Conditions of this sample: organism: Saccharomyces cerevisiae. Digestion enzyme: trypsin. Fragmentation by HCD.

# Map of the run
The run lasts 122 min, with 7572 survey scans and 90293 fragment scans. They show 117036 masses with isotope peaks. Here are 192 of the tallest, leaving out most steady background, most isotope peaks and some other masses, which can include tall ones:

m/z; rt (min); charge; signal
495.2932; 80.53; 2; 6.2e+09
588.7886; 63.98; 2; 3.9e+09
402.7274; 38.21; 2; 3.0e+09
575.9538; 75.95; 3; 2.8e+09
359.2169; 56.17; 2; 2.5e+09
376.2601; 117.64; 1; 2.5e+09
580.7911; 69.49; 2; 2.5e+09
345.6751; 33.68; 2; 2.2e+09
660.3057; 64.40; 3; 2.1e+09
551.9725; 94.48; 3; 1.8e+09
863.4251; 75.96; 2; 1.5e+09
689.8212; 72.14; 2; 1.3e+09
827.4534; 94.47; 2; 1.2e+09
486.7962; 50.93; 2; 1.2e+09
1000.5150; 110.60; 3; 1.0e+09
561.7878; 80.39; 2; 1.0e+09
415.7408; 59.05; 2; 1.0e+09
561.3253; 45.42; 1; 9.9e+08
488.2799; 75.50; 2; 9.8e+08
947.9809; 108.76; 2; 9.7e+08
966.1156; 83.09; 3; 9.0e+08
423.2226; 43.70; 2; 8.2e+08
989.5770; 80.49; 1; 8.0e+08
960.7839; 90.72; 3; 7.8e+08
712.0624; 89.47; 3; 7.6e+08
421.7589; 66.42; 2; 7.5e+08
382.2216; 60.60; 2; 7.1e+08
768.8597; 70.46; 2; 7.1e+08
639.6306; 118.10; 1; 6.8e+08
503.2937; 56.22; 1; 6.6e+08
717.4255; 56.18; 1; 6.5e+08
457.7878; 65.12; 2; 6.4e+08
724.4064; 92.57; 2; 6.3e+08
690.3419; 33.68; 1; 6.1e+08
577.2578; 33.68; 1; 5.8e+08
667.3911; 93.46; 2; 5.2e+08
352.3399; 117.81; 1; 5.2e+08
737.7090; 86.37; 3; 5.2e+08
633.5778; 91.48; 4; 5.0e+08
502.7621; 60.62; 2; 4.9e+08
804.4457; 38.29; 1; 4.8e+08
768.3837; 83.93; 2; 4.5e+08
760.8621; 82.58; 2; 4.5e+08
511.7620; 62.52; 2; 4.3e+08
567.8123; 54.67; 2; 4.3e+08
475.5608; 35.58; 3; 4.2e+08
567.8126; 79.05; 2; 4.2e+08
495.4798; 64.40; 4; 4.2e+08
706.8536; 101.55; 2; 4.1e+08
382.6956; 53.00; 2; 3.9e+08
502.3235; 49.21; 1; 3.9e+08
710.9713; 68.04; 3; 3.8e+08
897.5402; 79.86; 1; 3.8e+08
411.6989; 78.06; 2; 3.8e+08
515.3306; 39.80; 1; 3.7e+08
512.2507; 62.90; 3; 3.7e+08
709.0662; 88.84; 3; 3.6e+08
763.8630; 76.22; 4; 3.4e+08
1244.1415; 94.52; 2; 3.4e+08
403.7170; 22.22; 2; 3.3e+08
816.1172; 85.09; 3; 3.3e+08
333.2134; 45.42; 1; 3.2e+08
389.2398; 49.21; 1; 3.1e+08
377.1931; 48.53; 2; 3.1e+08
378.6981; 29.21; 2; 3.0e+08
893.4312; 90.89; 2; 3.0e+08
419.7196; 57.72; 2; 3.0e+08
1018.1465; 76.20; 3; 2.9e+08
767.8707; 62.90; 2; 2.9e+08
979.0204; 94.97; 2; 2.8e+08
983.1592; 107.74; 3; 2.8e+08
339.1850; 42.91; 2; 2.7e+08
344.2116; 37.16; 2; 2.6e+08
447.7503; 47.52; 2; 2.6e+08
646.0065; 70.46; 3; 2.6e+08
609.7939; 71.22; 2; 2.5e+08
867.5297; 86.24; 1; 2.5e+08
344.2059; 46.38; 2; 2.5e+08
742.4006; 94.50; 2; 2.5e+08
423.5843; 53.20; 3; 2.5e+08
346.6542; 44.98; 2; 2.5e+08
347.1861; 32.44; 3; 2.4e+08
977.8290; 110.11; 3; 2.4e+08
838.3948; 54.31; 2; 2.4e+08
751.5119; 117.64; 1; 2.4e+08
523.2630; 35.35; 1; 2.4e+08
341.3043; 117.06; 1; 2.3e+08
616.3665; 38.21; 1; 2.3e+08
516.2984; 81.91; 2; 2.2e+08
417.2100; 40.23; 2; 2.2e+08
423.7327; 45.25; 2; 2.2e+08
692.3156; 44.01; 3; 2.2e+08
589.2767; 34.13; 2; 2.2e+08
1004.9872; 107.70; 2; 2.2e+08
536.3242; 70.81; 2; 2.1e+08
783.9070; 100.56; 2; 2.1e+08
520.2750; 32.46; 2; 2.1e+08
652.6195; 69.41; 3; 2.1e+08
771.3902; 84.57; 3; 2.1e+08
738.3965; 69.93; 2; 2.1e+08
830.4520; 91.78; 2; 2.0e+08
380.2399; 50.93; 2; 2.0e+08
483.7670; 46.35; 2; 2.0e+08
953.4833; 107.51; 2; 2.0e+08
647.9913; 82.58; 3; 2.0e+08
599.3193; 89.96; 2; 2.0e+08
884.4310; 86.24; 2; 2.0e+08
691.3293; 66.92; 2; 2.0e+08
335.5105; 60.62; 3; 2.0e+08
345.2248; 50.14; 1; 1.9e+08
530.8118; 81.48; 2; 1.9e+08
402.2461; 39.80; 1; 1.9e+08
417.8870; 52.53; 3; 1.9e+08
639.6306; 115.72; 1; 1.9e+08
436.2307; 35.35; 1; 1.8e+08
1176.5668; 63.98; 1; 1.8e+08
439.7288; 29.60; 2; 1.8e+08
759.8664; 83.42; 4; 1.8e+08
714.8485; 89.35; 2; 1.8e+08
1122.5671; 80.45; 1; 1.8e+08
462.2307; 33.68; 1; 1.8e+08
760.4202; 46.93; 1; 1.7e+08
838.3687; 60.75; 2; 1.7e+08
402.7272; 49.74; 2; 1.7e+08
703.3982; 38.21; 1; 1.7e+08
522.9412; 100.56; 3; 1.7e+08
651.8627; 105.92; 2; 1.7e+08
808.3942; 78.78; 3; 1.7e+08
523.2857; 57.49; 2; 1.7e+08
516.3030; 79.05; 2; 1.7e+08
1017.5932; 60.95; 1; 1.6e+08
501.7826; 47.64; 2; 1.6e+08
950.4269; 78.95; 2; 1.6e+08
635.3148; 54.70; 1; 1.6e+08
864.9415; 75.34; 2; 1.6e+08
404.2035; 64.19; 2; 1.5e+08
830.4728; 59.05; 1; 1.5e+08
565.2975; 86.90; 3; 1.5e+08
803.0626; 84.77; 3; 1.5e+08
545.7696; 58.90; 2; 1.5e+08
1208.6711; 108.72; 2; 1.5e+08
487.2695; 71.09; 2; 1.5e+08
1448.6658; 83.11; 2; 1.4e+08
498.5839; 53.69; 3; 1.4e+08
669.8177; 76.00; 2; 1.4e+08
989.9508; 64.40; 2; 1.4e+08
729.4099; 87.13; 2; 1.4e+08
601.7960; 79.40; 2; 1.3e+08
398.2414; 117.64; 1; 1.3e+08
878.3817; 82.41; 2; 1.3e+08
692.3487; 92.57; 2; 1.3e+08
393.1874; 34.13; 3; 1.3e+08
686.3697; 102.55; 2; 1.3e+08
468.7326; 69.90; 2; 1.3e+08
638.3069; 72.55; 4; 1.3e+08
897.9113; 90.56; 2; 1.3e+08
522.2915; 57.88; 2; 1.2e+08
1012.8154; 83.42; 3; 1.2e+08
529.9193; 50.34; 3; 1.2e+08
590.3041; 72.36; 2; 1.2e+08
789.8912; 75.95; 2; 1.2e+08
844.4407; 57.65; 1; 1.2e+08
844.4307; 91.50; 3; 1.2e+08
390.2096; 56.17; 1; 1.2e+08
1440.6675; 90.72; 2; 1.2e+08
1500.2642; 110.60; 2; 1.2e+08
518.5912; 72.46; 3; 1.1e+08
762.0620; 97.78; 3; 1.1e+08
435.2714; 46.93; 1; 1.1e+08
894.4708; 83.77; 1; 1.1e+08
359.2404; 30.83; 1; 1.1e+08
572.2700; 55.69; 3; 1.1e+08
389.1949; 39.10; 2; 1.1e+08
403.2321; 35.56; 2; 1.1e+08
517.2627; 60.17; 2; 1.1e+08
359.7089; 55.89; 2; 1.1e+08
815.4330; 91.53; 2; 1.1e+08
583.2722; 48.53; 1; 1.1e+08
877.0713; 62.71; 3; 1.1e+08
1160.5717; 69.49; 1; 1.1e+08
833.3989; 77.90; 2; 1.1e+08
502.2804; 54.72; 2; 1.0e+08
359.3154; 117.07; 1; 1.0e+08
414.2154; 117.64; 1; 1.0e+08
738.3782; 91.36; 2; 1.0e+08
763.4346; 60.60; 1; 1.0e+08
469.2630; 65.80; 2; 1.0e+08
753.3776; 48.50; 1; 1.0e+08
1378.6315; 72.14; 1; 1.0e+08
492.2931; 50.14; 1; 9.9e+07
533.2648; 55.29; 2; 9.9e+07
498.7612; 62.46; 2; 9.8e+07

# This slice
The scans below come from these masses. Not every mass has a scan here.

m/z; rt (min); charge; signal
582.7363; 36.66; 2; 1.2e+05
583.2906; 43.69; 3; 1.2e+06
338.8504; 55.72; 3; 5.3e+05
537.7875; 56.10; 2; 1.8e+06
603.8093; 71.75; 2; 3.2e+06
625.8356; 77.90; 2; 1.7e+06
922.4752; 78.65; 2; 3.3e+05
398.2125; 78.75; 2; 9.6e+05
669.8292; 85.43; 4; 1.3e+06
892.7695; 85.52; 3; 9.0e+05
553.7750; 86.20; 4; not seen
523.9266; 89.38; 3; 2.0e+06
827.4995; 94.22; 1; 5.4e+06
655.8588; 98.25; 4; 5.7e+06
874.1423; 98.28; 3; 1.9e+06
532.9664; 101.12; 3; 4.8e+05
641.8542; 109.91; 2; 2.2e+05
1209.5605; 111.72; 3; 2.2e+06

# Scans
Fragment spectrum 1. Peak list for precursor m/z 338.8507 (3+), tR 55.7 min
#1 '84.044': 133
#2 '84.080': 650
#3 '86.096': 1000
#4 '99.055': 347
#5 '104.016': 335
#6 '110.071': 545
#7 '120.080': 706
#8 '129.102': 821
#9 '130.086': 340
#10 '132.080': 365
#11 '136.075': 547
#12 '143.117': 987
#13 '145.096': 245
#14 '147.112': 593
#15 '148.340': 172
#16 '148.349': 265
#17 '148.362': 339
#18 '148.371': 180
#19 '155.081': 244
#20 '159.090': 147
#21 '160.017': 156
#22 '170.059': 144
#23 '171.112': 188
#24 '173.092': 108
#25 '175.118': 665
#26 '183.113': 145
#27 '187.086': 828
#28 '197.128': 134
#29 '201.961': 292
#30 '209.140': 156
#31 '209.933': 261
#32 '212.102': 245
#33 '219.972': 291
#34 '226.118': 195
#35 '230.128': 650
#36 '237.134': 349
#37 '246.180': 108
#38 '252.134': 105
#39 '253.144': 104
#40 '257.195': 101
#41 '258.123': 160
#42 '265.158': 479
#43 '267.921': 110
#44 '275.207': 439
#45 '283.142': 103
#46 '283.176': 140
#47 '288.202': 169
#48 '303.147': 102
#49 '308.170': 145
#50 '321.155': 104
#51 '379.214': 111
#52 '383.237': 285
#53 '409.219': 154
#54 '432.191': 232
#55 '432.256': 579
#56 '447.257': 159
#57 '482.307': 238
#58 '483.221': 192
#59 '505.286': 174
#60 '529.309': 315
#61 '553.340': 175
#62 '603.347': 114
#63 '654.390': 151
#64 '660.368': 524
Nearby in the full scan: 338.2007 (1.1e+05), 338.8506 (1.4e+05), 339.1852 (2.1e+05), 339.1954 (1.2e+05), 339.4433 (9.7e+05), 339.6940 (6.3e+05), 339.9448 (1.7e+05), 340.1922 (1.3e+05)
Peak identities:
* 147.112 = y1 +K
* 275.207 = y2 +K
* 447.257 = y4 +GD
* 603.347 = y6 +GV
* 660.368 = y7 +G
* 379.214 = y8++ +P
* 253.144 = y8+++
* 258.123 = b2 +AW
* 129.102 = y1-H2O
* 130.086 = y1-NH3
* 257.195 = y2-H2O
* 230.128 = a2
* 84.080 = K-NH3 immonium
* 159.090 = W immonium
Potential peptides:
1. AWPGGVGDKK [99%]

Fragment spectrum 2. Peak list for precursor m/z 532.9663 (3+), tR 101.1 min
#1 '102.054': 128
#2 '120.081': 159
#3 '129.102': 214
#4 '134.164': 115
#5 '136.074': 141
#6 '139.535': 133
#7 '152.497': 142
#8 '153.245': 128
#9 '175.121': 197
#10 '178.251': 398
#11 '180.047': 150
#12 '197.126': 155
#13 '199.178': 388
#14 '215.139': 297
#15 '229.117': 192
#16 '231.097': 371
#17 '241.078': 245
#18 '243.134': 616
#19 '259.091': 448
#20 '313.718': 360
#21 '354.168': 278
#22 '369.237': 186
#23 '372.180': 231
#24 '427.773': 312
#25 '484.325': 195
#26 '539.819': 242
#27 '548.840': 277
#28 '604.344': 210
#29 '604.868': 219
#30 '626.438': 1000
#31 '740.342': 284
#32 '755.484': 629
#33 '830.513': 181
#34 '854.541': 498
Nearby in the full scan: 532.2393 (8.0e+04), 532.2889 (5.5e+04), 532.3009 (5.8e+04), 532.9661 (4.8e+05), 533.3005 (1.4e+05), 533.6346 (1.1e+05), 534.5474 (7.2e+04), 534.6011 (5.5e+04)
Peak identities:
* 175.121 = y1 +R
* 626.438 = y5
* 313.718 = y5++
* 755.484 = y6 +E
* 854.541 = y7 +V
* 427.773 = y7++
* 484.325 = y8++ +L
* 548.840 = y9++ +E
* 259.091 = b2 +EE
* 372.180 = b3 +L
* 369.237 = y6-H2O++
* 604.344 = y10-H2O++
* 241.078 = b2-H2O
* 354.168 = b3-H2O
* 102.054 = a1
* 231.097 = a2
* 215.139 = internal EL-CO
* 229.117 = internal VE
* 243.134 = internal EL
Potential peptides:
1. EELEELVEPLLKR [99%]

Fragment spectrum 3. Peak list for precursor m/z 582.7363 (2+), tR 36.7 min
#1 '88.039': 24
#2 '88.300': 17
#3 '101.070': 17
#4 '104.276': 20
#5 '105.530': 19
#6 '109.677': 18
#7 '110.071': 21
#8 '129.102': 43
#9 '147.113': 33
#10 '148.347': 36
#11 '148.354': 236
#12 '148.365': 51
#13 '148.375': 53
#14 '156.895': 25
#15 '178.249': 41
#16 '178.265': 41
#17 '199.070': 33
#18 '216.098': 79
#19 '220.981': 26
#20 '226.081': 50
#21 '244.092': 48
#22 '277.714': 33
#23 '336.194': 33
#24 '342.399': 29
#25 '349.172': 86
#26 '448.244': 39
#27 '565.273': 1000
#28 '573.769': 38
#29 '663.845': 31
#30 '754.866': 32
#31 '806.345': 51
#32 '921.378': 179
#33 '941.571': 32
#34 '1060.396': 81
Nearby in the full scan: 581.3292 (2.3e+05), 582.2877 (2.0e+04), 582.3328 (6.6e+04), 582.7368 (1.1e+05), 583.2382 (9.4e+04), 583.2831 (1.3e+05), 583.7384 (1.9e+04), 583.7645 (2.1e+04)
Peak identities:
* 147.113 = y1 +K
* 349.172 = y3 +SD
* 448.244 = y4 +V
* 806.345 = y7 +NDE
* 921.378 = y8 +D
* 244.092 = b2 +NE
* 129.102 = y1-H2O
* 226.081 = b2-H2O
* 216.098 = a2
* 88.039 = D immonium
Potential peptides:
1. NEDNDEVSDK [99%]

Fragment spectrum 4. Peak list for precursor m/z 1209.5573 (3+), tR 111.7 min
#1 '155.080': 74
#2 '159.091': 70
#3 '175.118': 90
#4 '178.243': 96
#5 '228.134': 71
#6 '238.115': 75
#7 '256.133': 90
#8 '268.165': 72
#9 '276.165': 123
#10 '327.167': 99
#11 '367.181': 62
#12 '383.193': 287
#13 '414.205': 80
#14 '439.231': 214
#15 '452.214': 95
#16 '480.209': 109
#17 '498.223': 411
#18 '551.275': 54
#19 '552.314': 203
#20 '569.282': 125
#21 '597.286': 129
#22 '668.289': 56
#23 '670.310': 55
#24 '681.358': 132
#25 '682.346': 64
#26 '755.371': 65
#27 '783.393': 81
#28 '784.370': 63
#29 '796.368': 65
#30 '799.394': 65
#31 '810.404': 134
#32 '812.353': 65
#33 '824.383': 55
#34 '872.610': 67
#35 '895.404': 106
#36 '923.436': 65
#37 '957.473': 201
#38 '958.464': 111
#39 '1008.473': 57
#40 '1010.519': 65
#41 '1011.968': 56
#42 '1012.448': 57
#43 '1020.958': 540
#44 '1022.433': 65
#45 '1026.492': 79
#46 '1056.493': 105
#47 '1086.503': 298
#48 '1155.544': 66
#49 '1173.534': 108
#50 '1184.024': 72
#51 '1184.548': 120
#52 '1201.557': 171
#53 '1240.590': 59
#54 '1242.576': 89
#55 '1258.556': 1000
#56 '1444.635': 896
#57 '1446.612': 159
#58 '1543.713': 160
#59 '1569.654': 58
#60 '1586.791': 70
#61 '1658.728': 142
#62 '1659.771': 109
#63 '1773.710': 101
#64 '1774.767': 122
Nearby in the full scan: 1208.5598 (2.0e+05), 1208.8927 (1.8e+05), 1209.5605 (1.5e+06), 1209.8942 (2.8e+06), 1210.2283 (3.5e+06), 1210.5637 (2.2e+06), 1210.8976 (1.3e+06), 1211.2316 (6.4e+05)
Peak identities:
* 175.118 = y1 +R
* 276.165 = y2 +T
* 439.231 = y3 +Y
* 552.314 = y4 +L
* 681.358 = y5 +E
* 810.404 = y6 +E
* 957.473 = y7 +F
* 1086.503 = y8 +E
* 1201.557 = y9 +D
* 1258.556 = y10 +G
* 1444.635 = y11 +W
* 1543.713 = y12 +V
* 1658.728 = y13 +D
* 1020.958 = y17++
* 1056.493 = y18++ +A
* 1184.024 = y21++ +PSA
* 228.134 = b2 +VQ
* 812.353 = b7
* 1026.492 = b9 +TL
* 1173.534 = b10 +F
* 1011.968 = y17-H2O++
* 1012.448 = y17-NH3++
* 895.404 = b8-H2O
* 1008.473 = b9-H2O
* 1155.544 = b10-H2O
* 1242.576 = b11-H2O
* 155.080 = internal GP
* 268.165 = internal PGL
* 327.167 = internal PSAA
* 383.193 = internal PGLD
* 498.223 = internal PGLDD
* 597.286 = internal PGLDDV
* 159.091 = W immonium
Potential peptides:
1. VQEDGPWTLFSPSAAPGLDDVWGDEFEELYTR [99%]

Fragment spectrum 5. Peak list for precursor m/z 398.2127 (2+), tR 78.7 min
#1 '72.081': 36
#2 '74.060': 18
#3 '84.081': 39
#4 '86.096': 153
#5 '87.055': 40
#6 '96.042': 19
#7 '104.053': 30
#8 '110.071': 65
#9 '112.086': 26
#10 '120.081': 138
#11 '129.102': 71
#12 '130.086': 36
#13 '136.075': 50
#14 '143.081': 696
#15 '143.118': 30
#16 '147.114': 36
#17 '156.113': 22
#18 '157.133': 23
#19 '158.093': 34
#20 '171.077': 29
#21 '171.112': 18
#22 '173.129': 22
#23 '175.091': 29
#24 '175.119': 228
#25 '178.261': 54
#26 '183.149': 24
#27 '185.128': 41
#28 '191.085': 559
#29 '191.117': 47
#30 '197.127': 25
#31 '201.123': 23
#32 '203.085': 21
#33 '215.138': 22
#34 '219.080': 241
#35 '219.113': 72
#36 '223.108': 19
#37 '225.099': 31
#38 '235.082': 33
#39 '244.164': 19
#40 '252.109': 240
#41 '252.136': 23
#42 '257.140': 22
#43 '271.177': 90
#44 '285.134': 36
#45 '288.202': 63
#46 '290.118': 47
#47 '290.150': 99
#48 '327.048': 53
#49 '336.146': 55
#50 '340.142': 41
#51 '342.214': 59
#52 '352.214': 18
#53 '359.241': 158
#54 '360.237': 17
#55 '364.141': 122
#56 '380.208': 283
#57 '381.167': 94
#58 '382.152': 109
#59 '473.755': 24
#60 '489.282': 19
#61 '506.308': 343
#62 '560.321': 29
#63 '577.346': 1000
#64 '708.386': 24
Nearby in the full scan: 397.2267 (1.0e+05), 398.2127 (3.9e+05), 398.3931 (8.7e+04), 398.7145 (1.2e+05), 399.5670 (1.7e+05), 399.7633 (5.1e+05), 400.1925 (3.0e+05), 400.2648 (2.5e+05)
Peak identities:
* 175.119 = y1 +R
* 288.202 = y2 +L
* 359.241 = y3 +A
* 506.308 = y4 +F
* 577.346 = y5 +A
* 708.386 = y6 +M
* 219.080 = b2 +SM
* 290.118 = b3 +A
* 158.093 = y1-NH3
* 271.177 = y2-NH3
* 342.214 = y3-NH3
* 489.282 = y4-NH3
* 560.321 = y5-NH3
* 191.085 = a2
* 157.133 = internal AL-CO
* 175.091 = internal MA-CO
* 185.128 = internal AL
* 191.117 = internal AF-CO
* 203.085 = internal MA
* 219.113 = internal AF
* 290.150 = internal AFA
* 86.096 = L/I immonium
* 104.053 = M immonium
* 112.086 = R-NH3 immonium
* 120.081 = F immonium
Potential peptides:
1. SMAFALR [99%]

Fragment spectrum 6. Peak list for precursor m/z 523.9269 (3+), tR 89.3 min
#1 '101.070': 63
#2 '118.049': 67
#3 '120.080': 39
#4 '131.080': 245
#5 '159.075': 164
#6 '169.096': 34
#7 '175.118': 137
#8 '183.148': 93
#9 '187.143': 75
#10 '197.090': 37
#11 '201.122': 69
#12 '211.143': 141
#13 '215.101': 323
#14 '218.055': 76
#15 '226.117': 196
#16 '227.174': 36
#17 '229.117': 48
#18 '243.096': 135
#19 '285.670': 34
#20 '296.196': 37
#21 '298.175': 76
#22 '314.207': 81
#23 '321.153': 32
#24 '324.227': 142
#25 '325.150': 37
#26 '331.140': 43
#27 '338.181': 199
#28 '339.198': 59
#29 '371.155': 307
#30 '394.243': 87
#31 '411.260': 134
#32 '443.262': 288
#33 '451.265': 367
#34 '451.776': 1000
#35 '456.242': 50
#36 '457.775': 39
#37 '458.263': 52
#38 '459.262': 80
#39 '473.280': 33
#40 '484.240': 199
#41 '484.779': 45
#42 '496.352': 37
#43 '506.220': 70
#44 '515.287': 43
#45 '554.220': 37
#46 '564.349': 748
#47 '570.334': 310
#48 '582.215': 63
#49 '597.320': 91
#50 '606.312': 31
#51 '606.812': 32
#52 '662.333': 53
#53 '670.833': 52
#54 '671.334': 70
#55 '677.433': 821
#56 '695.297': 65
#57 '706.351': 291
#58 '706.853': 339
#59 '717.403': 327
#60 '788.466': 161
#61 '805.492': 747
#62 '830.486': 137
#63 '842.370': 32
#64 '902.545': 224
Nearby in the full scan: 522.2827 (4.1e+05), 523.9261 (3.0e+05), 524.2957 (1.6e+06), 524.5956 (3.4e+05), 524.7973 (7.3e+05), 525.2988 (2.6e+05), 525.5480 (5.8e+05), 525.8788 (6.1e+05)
Peak identities:
* 175.118 = y1 +R
* 473.280 = y4 +ANL
* 570.334 = y5 +P
* 285.670 = y5++
* 717.403 = y6 +F
* 830.486 = y7 +I
* 606.312 = y10++ +EDH
* 670.833 = y11++ +E
* 706.351 = y12++ +A
* 159.075 = b2 +SA
* 131.080 = a2
* 120.080 = F immonium
* 606.812 = y10++ isotope
* 671.334 = y11++ isotope
* 706.853 = y12++ isotope
Potential peptides:
1. SAAEEDHIFPANLR [99%]

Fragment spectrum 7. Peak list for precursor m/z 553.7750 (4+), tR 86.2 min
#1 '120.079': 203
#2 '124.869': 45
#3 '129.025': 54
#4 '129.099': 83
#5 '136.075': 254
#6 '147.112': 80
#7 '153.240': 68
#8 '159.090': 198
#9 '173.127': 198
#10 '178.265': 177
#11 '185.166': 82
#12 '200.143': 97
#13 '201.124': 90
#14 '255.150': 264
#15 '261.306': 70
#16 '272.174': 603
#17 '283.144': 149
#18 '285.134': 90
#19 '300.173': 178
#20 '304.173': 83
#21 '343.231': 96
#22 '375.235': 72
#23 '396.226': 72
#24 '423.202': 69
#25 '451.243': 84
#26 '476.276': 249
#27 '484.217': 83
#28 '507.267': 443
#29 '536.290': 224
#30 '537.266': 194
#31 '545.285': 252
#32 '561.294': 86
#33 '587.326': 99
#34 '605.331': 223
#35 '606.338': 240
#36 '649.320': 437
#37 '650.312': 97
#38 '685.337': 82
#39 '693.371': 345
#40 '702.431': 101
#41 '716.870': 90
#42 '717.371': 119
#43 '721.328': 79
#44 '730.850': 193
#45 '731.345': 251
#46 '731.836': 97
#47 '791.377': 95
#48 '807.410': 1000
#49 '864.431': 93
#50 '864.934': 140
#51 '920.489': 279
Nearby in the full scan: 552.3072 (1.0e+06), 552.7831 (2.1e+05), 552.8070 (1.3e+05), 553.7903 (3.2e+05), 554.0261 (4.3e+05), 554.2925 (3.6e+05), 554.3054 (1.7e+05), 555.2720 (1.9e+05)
Peak identities:
* 375.235 = y3 +ISR
* 476.276 = y4 +T
* 605.331 = y5 +E
* 864.431 = y14++
* 201.124 = b2 +SL
* 649.320 = b11++
* 730.850 = b12++ +Y
* 587.326 = y5-H2O
* 791.377 = y13-NH3++
* 173.127 = a2
* 120.079 = F immonium
* 136.075 = Y immonium
* 731.345 = b12++ isotope
* 864.934 = y14++ isotope
Potential peptides:
1. SLFHEEGNRLNYFETISR [90%]

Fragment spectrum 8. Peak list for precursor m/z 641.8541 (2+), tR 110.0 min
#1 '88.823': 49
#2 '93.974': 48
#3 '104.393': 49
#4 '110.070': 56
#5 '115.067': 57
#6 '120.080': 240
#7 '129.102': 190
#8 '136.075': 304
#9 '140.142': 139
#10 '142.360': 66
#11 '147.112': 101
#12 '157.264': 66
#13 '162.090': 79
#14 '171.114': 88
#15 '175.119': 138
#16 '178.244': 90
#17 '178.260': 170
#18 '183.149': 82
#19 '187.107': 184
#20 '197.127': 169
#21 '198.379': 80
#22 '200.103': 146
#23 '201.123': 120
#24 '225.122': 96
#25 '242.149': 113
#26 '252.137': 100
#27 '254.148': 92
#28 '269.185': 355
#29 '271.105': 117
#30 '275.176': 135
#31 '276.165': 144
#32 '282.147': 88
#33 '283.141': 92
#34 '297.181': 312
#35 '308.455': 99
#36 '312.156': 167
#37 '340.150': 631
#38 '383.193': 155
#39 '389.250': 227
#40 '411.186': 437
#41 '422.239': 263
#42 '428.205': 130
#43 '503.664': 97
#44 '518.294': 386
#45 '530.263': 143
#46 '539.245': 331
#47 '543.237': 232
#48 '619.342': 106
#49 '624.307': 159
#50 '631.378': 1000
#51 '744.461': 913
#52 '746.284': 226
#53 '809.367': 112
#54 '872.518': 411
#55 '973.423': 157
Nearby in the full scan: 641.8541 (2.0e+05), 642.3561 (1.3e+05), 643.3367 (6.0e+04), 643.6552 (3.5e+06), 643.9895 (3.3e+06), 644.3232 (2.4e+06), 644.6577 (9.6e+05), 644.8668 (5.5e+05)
Peak identities:
* 175.119 = y1 +R
* 276.165 = y2 +T
* 389.250 = y3 +L
* 518.294 = y4 +E
* 631.378 = y5 +I
* 744.461 = y6 +I
* 872.518 = y7 +Q
* 340.150 = b3 +[Gln->pyro-Glu]-QDL
* 411.186 = b4 +A
* 539.245 = b5 +Q
* 312.156 = a3
* 383.193 = a4
* 200.103 = internal AQ
* 242.149 = internal QI
Potential peptides:
1. [Gln->pyro-Glu]-QDLAQIIELTR [98%]

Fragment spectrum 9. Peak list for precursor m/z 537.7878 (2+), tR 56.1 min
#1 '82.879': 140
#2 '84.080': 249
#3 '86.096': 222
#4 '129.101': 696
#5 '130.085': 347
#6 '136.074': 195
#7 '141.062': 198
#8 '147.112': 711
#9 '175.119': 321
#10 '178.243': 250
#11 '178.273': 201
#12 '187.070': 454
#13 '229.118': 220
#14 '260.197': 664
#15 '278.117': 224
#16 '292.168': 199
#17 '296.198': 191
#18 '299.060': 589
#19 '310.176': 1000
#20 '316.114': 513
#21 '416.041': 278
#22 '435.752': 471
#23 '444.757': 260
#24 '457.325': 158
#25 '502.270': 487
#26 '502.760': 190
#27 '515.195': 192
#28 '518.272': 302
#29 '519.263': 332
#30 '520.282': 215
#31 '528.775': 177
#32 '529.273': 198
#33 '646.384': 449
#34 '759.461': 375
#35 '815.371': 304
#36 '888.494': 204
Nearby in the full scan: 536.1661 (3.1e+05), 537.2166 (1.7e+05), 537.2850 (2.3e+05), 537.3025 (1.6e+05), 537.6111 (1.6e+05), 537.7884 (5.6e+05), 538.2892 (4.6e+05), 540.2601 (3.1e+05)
Peak identities:
* 147.112 = y1 +K
* 260.197 = y2 +L
* 518.272 = y4 +EE
* 646.384 = y5 +K
* 759.461 = y6 +L
* 888.494 = y7 +E
* 444.757 = y7++
* 502.270 = y8++ +D
* 187.070 = b2 +AD
* 316.114 = b3 +E
* 815.371 = b7
* 129.101 = y1-H2O
* 130.085 = y1-NH3
* 435.752 = y7-H2O++
* 528.775 = p-H2O++
* 529.273 = p-NH3++
* 84.080 = K-NH3 immonium
* 86.096 = L/I immonium
Potential peptides:
1. ADELKEELK [99%]

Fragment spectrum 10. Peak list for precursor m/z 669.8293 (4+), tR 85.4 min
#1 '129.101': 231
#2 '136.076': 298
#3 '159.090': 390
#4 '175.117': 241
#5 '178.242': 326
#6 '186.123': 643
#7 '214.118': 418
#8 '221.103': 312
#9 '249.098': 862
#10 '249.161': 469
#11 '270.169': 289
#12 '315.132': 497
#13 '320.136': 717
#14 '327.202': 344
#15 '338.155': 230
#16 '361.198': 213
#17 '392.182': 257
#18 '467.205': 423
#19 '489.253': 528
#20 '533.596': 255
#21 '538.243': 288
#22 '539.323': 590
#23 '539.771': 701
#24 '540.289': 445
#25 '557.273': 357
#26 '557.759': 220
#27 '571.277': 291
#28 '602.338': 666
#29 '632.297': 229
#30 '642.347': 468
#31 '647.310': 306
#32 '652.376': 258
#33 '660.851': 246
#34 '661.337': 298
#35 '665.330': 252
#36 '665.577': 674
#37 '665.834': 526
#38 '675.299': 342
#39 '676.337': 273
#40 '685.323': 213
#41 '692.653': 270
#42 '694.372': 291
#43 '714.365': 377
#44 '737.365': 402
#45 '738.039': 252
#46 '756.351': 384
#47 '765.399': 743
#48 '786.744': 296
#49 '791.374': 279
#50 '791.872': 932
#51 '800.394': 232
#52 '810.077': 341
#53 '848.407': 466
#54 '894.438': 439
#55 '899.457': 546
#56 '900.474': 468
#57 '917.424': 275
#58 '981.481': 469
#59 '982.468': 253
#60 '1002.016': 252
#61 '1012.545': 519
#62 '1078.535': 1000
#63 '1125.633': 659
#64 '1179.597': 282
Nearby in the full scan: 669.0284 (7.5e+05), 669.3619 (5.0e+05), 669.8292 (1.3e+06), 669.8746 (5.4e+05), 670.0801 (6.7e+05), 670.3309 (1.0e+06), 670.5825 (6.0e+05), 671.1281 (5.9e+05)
Peak identities:
* 175.117 = y1 +R
* 361.198 = y2 +W
* 489.253 = y3 +Q
* 602.338 = y4 +I
* 765.399 = y5 +Y
* 894.438 = y6 +E
* 981.481 = y7 +S
* 1078.535 = y8 +P
* 539.771 = y8++
* 1179.597 = y9 +T
* 737.365 = y18+++
* 810.077 = y20+++ +AF
* 249.098 = b2 +[Gln->pyro-Glu]-QH
* 320.136 = b3 +A
* 467.205 = b4 +F
* 538.243 = b5 +A
* 675.299 = b6 +H
* 338.155 = b6++
* 917.424 = b8 +IE
* 685.323 = b12++
* 533.596 = b14+++ +KT
* 848.407 = b15++ +P
* 791.374 = b14-NH3++
* 221.103 = a2
* 665.330 = p-H2O++++
* 665.577 = p-NH3++++
* 327.202 = internal KTP
* 136.076 = Y immonium
* 159.090 = W immonium
* 665.834 = p-NH3++++ isotope
Potential peptides:
1. [Gln->pyro-Glu]-QHAFAHIESHLDKTPSEYIQWR [99%]

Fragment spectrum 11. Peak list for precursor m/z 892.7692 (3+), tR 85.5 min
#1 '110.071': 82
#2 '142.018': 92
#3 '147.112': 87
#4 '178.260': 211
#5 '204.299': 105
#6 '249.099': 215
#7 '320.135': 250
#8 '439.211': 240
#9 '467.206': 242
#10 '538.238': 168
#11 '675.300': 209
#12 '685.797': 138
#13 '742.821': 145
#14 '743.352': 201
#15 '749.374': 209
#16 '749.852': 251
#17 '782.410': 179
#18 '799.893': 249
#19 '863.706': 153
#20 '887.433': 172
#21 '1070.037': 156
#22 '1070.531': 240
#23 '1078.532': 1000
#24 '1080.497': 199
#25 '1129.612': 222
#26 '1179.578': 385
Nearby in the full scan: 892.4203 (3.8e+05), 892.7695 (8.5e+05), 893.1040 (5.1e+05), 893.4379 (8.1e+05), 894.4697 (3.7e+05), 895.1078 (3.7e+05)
Same neutral mass as scan 10, at another charge and at about the same time. The peaks in common include scan 10's b2, b3, b4, b5, b6, y8 and y9.
Peak identities:
* 1078.532 = y8
* 1179.578 = y9 +T
* 1070.037 = y17++
* 249.099 = b2 +[Gln->pyro-Glu]-QH
* 320.135 = b3 +A
* 467.206 = b4 +F
* 538.238 = b5 +A
* 675.300 = b6 +H
* 749.374 = b13++
* 799.893 = b14++ +T
* 439.211 = y6-NH3++
* 110.071 = H immonium
* 1070.531 = y17++ isotope
Potential peptides:
1. [Gln->pyro-Glu]-QHAFAHIESHLDKTPSEYIQWR [90%]

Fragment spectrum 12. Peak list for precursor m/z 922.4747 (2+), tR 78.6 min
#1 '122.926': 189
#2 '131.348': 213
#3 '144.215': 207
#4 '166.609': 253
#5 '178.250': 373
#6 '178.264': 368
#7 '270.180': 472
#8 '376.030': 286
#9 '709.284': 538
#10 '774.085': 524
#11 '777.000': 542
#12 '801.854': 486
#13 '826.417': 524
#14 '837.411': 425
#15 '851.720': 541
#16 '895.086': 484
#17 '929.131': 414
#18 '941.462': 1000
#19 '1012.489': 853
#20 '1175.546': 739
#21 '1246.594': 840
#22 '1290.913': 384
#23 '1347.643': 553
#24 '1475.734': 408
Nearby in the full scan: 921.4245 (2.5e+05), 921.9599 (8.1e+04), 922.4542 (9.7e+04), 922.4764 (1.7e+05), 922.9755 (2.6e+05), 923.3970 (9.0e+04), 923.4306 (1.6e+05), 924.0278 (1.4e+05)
Peak identities:
* 826.417 = y8
* 941.462 = y9 +N[Deamidated]
* 1012.489 = y10 +A
* 1175.546 = y11 +Y
* 1246.594 = y12 +A
* 1347.643 = y13 +T
* 837.411 = y16++ +VVQ
* 270.180 = b3 +IGV
Potential peptides:
1. IGVVQTAYAN[Deamidated]GSSTAYIK [90%]

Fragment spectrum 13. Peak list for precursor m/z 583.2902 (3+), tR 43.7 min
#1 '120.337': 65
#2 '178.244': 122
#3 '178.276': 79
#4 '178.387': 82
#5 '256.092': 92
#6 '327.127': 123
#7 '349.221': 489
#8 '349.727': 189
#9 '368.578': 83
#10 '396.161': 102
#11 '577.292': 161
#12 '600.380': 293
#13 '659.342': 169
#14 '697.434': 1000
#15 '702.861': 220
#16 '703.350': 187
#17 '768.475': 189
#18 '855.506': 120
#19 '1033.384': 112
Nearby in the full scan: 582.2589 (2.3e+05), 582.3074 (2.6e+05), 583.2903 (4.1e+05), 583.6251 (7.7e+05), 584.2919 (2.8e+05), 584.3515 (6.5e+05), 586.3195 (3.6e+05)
Peak identities:
* 600.380 = y5
* 697.434 = y6 +P
* 349.221 = y6++
* 768.475 = y7 +A
* 855.506 = y8 +S
* 659.342 = y14++
* 702.861 = y15++ +S
* 256.092 = b3-NH3
* 327.127 = b4-NH3
* 577.292 = p-H2O+++
Potential peptides:
1. QGSASSGSSGSSAPPSIKR [90%]

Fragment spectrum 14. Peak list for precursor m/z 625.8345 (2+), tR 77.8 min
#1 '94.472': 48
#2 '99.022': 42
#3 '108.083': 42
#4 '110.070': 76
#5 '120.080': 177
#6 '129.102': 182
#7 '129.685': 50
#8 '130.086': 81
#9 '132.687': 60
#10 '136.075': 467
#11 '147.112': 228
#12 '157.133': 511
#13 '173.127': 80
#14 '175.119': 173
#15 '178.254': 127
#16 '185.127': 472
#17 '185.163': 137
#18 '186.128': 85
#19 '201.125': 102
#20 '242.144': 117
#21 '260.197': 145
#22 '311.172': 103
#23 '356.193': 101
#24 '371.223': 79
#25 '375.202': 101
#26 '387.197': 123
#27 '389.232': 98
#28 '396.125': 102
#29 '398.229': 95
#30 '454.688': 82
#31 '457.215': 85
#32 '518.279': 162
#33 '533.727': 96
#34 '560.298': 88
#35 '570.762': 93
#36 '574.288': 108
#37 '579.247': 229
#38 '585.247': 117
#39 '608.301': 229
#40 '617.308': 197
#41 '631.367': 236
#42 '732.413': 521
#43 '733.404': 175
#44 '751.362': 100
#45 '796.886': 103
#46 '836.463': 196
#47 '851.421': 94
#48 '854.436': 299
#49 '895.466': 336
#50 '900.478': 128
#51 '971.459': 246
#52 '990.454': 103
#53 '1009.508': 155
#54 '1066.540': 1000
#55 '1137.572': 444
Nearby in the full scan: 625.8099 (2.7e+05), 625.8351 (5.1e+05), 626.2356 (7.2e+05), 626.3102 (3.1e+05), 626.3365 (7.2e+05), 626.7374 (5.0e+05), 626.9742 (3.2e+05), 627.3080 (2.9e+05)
Peak identities:
* 147.112 = y1 +K
* 260.197 = y2 +I
* 389.232 = y3 +E
* 518.279 = y4 +E
* 631.367 = y5 +L
* 732.413 = y6 +T
* 895.466 = y7 +Y
* 1009.508 = y8 +N
* 1066.540 = y9 +G
* 1137.572 = y10 +A
* 185.127 = b2 +LA
* 356.193 = b4 +GN
* 129.102 = y1-H2O
* 130.086 = y1-NH3
* 371.223 = y3-H2O
* 560.298 = y10-H2O++
* 157.133 = a2
* 617.308 = p-NH3++
* 136.075 = Y immonium
Potential peptides:
1. LAGNYTLEEIK [99%]

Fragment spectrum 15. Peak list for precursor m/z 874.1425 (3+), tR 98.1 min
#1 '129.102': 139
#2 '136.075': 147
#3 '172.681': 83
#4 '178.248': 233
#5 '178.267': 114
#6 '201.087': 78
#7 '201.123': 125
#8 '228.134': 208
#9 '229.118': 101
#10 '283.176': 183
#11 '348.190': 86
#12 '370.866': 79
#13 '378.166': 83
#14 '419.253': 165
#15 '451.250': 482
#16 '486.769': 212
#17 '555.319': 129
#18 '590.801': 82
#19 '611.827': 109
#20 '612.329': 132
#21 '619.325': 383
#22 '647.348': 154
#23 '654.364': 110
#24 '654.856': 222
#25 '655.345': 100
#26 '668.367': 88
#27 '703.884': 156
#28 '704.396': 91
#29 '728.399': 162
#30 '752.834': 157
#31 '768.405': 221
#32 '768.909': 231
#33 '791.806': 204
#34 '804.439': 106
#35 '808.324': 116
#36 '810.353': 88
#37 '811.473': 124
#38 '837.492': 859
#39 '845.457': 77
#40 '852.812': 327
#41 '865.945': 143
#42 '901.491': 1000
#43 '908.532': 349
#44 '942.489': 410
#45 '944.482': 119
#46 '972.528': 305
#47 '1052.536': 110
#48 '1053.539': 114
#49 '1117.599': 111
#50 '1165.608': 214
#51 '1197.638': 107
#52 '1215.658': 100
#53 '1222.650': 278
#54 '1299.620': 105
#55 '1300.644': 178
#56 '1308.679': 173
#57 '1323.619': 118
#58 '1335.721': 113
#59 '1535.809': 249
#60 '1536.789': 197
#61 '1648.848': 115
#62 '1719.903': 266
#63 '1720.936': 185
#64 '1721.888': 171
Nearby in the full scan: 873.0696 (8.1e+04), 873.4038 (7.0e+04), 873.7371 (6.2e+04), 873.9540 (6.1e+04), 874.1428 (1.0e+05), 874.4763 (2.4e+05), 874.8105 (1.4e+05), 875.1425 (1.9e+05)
Peak identities:
* 619.325 = y5
* 804.439 = y7 +GK
* 901.491 = y8 +P
* 451.250 = y8++
* 972.528 = y9 +A
* 486.769 = y9++
* 728.399 = y14++
* 228.134 = b2 +IN
* 1052.536 = b9
* 1165.608 = b10 +L
* 1222.650 = b11 +G
* 611.827 = b11++
* 1335.721 = b12 +L
* 668.367 = b12++
* 703.884 = b13++ +A
* 1535.809 = b14 +E
* 768.405 = b14++
* 1719.903 = b16 +LA
* 837.492 = y8-CH4SO
* 419.253 = y8-CH4SO++
* 908.532 = y9-CH4SO
* 1197.638 = y11-NH3
* 852.812 = p-CH4SO+++
* 283.176 = internal PGK
* 612.329 = b11++ isotope
* 768.909 = b14++ isotope
* 1053.539 = b9 isotope
Potential peptides:
1. INPDDRIDILGLAELAPGKPVTM[Oxidation]R [90%]

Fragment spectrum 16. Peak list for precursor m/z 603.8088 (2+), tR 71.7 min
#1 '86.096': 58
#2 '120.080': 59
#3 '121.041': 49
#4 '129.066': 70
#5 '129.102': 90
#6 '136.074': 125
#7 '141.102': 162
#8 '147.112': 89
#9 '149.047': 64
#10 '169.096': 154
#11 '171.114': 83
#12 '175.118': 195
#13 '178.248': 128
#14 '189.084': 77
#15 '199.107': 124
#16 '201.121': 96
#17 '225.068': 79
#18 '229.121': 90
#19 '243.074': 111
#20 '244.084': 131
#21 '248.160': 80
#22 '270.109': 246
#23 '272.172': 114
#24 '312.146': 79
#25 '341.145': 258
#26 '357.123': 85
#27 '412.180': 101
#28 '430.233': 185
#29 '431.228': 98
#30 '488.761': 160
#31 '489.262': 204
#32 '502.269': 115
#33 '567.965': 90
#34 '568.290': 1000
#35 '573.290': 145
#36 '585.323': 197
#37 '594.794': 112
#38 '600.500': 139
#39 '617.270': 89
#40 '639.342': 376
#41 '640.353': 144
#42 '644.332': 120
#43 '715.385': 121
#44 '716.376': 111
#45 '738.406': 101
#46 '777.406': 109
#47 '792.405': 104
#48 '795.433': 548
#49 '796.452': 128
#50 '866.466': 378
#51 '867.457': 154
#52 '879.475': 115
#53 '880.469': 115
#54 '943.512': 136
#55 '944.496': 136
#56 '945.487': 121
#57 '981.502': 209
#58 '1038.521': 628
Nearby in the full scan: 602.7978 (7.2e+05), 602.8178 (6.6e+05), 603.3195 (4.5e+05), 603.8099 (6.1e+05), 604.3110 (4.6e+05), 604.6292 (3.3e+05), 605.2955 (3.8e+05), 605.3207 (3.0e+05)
Peak identities:
* 175.118 = y1 +R
* 639.342 = y5
* 738.406 = y6 +V
* 795.433 = y7 +G
* 866.466 = y8 +A
* 981.502 = y9 +D
* 1038.521 = y10 +G
* 568.290 = y11++ +P
* 169.096 = b2 +AP
* 341.145 = b4 +GD
* 412.180 = b5 +A
* 141.102 = a2
* 594.794 = p-H2O++
* 129.066 = internal AG
* 270.109 = internal PGD
* 86.096 = L/I immonium
* 136.074 = Y immonium
Potential peptides:
1. APGDAGVSYLTR [99%]

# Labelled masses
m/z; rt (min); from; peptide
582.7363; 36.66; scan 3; NEDNDEVSDK
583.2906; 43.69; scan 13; QGSASSGSSGSSAPPSIKR
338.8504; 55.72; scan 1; AWPGGVGDKK
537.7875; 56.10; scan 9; ADELKEELK
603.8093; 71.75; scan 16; APGDAGVSYLTR
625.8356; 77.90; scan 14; LAGNYTLEEIK
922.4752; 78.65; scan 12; IGVVQTAYAN[Deamidated]GSSTAYIK
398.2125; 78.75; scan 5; SMAFALR
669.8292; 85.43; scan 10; [Gln->pyro-Glu]-QHAFAHIESHLDKTPSEYIQWR
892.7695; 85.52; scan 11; [Gln->pyro-Glu]-QHAFAHIESHLDKTPSEYIQWR
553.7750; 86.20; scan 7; SLFHEEGNRLNYFETISR
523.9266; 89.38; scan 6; SAAEEDHIFPANLR
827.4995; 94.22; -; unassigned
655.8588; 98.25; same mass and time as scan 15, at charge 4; INPDDRIDILGLAELAPGKPVTM[Oxidation]R
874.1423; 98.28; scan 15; INPDDRIDILGLAELAPGKPVTM[Oxidation]R
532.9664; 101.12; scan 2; EELEELVEPLLKR
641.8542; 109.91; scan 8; [Gln->pyro-Glu]-QDLAQIIELTR
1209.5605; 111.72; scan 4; VQEDGPWTLFSPSAAPGLDDVWGDEFEELYTR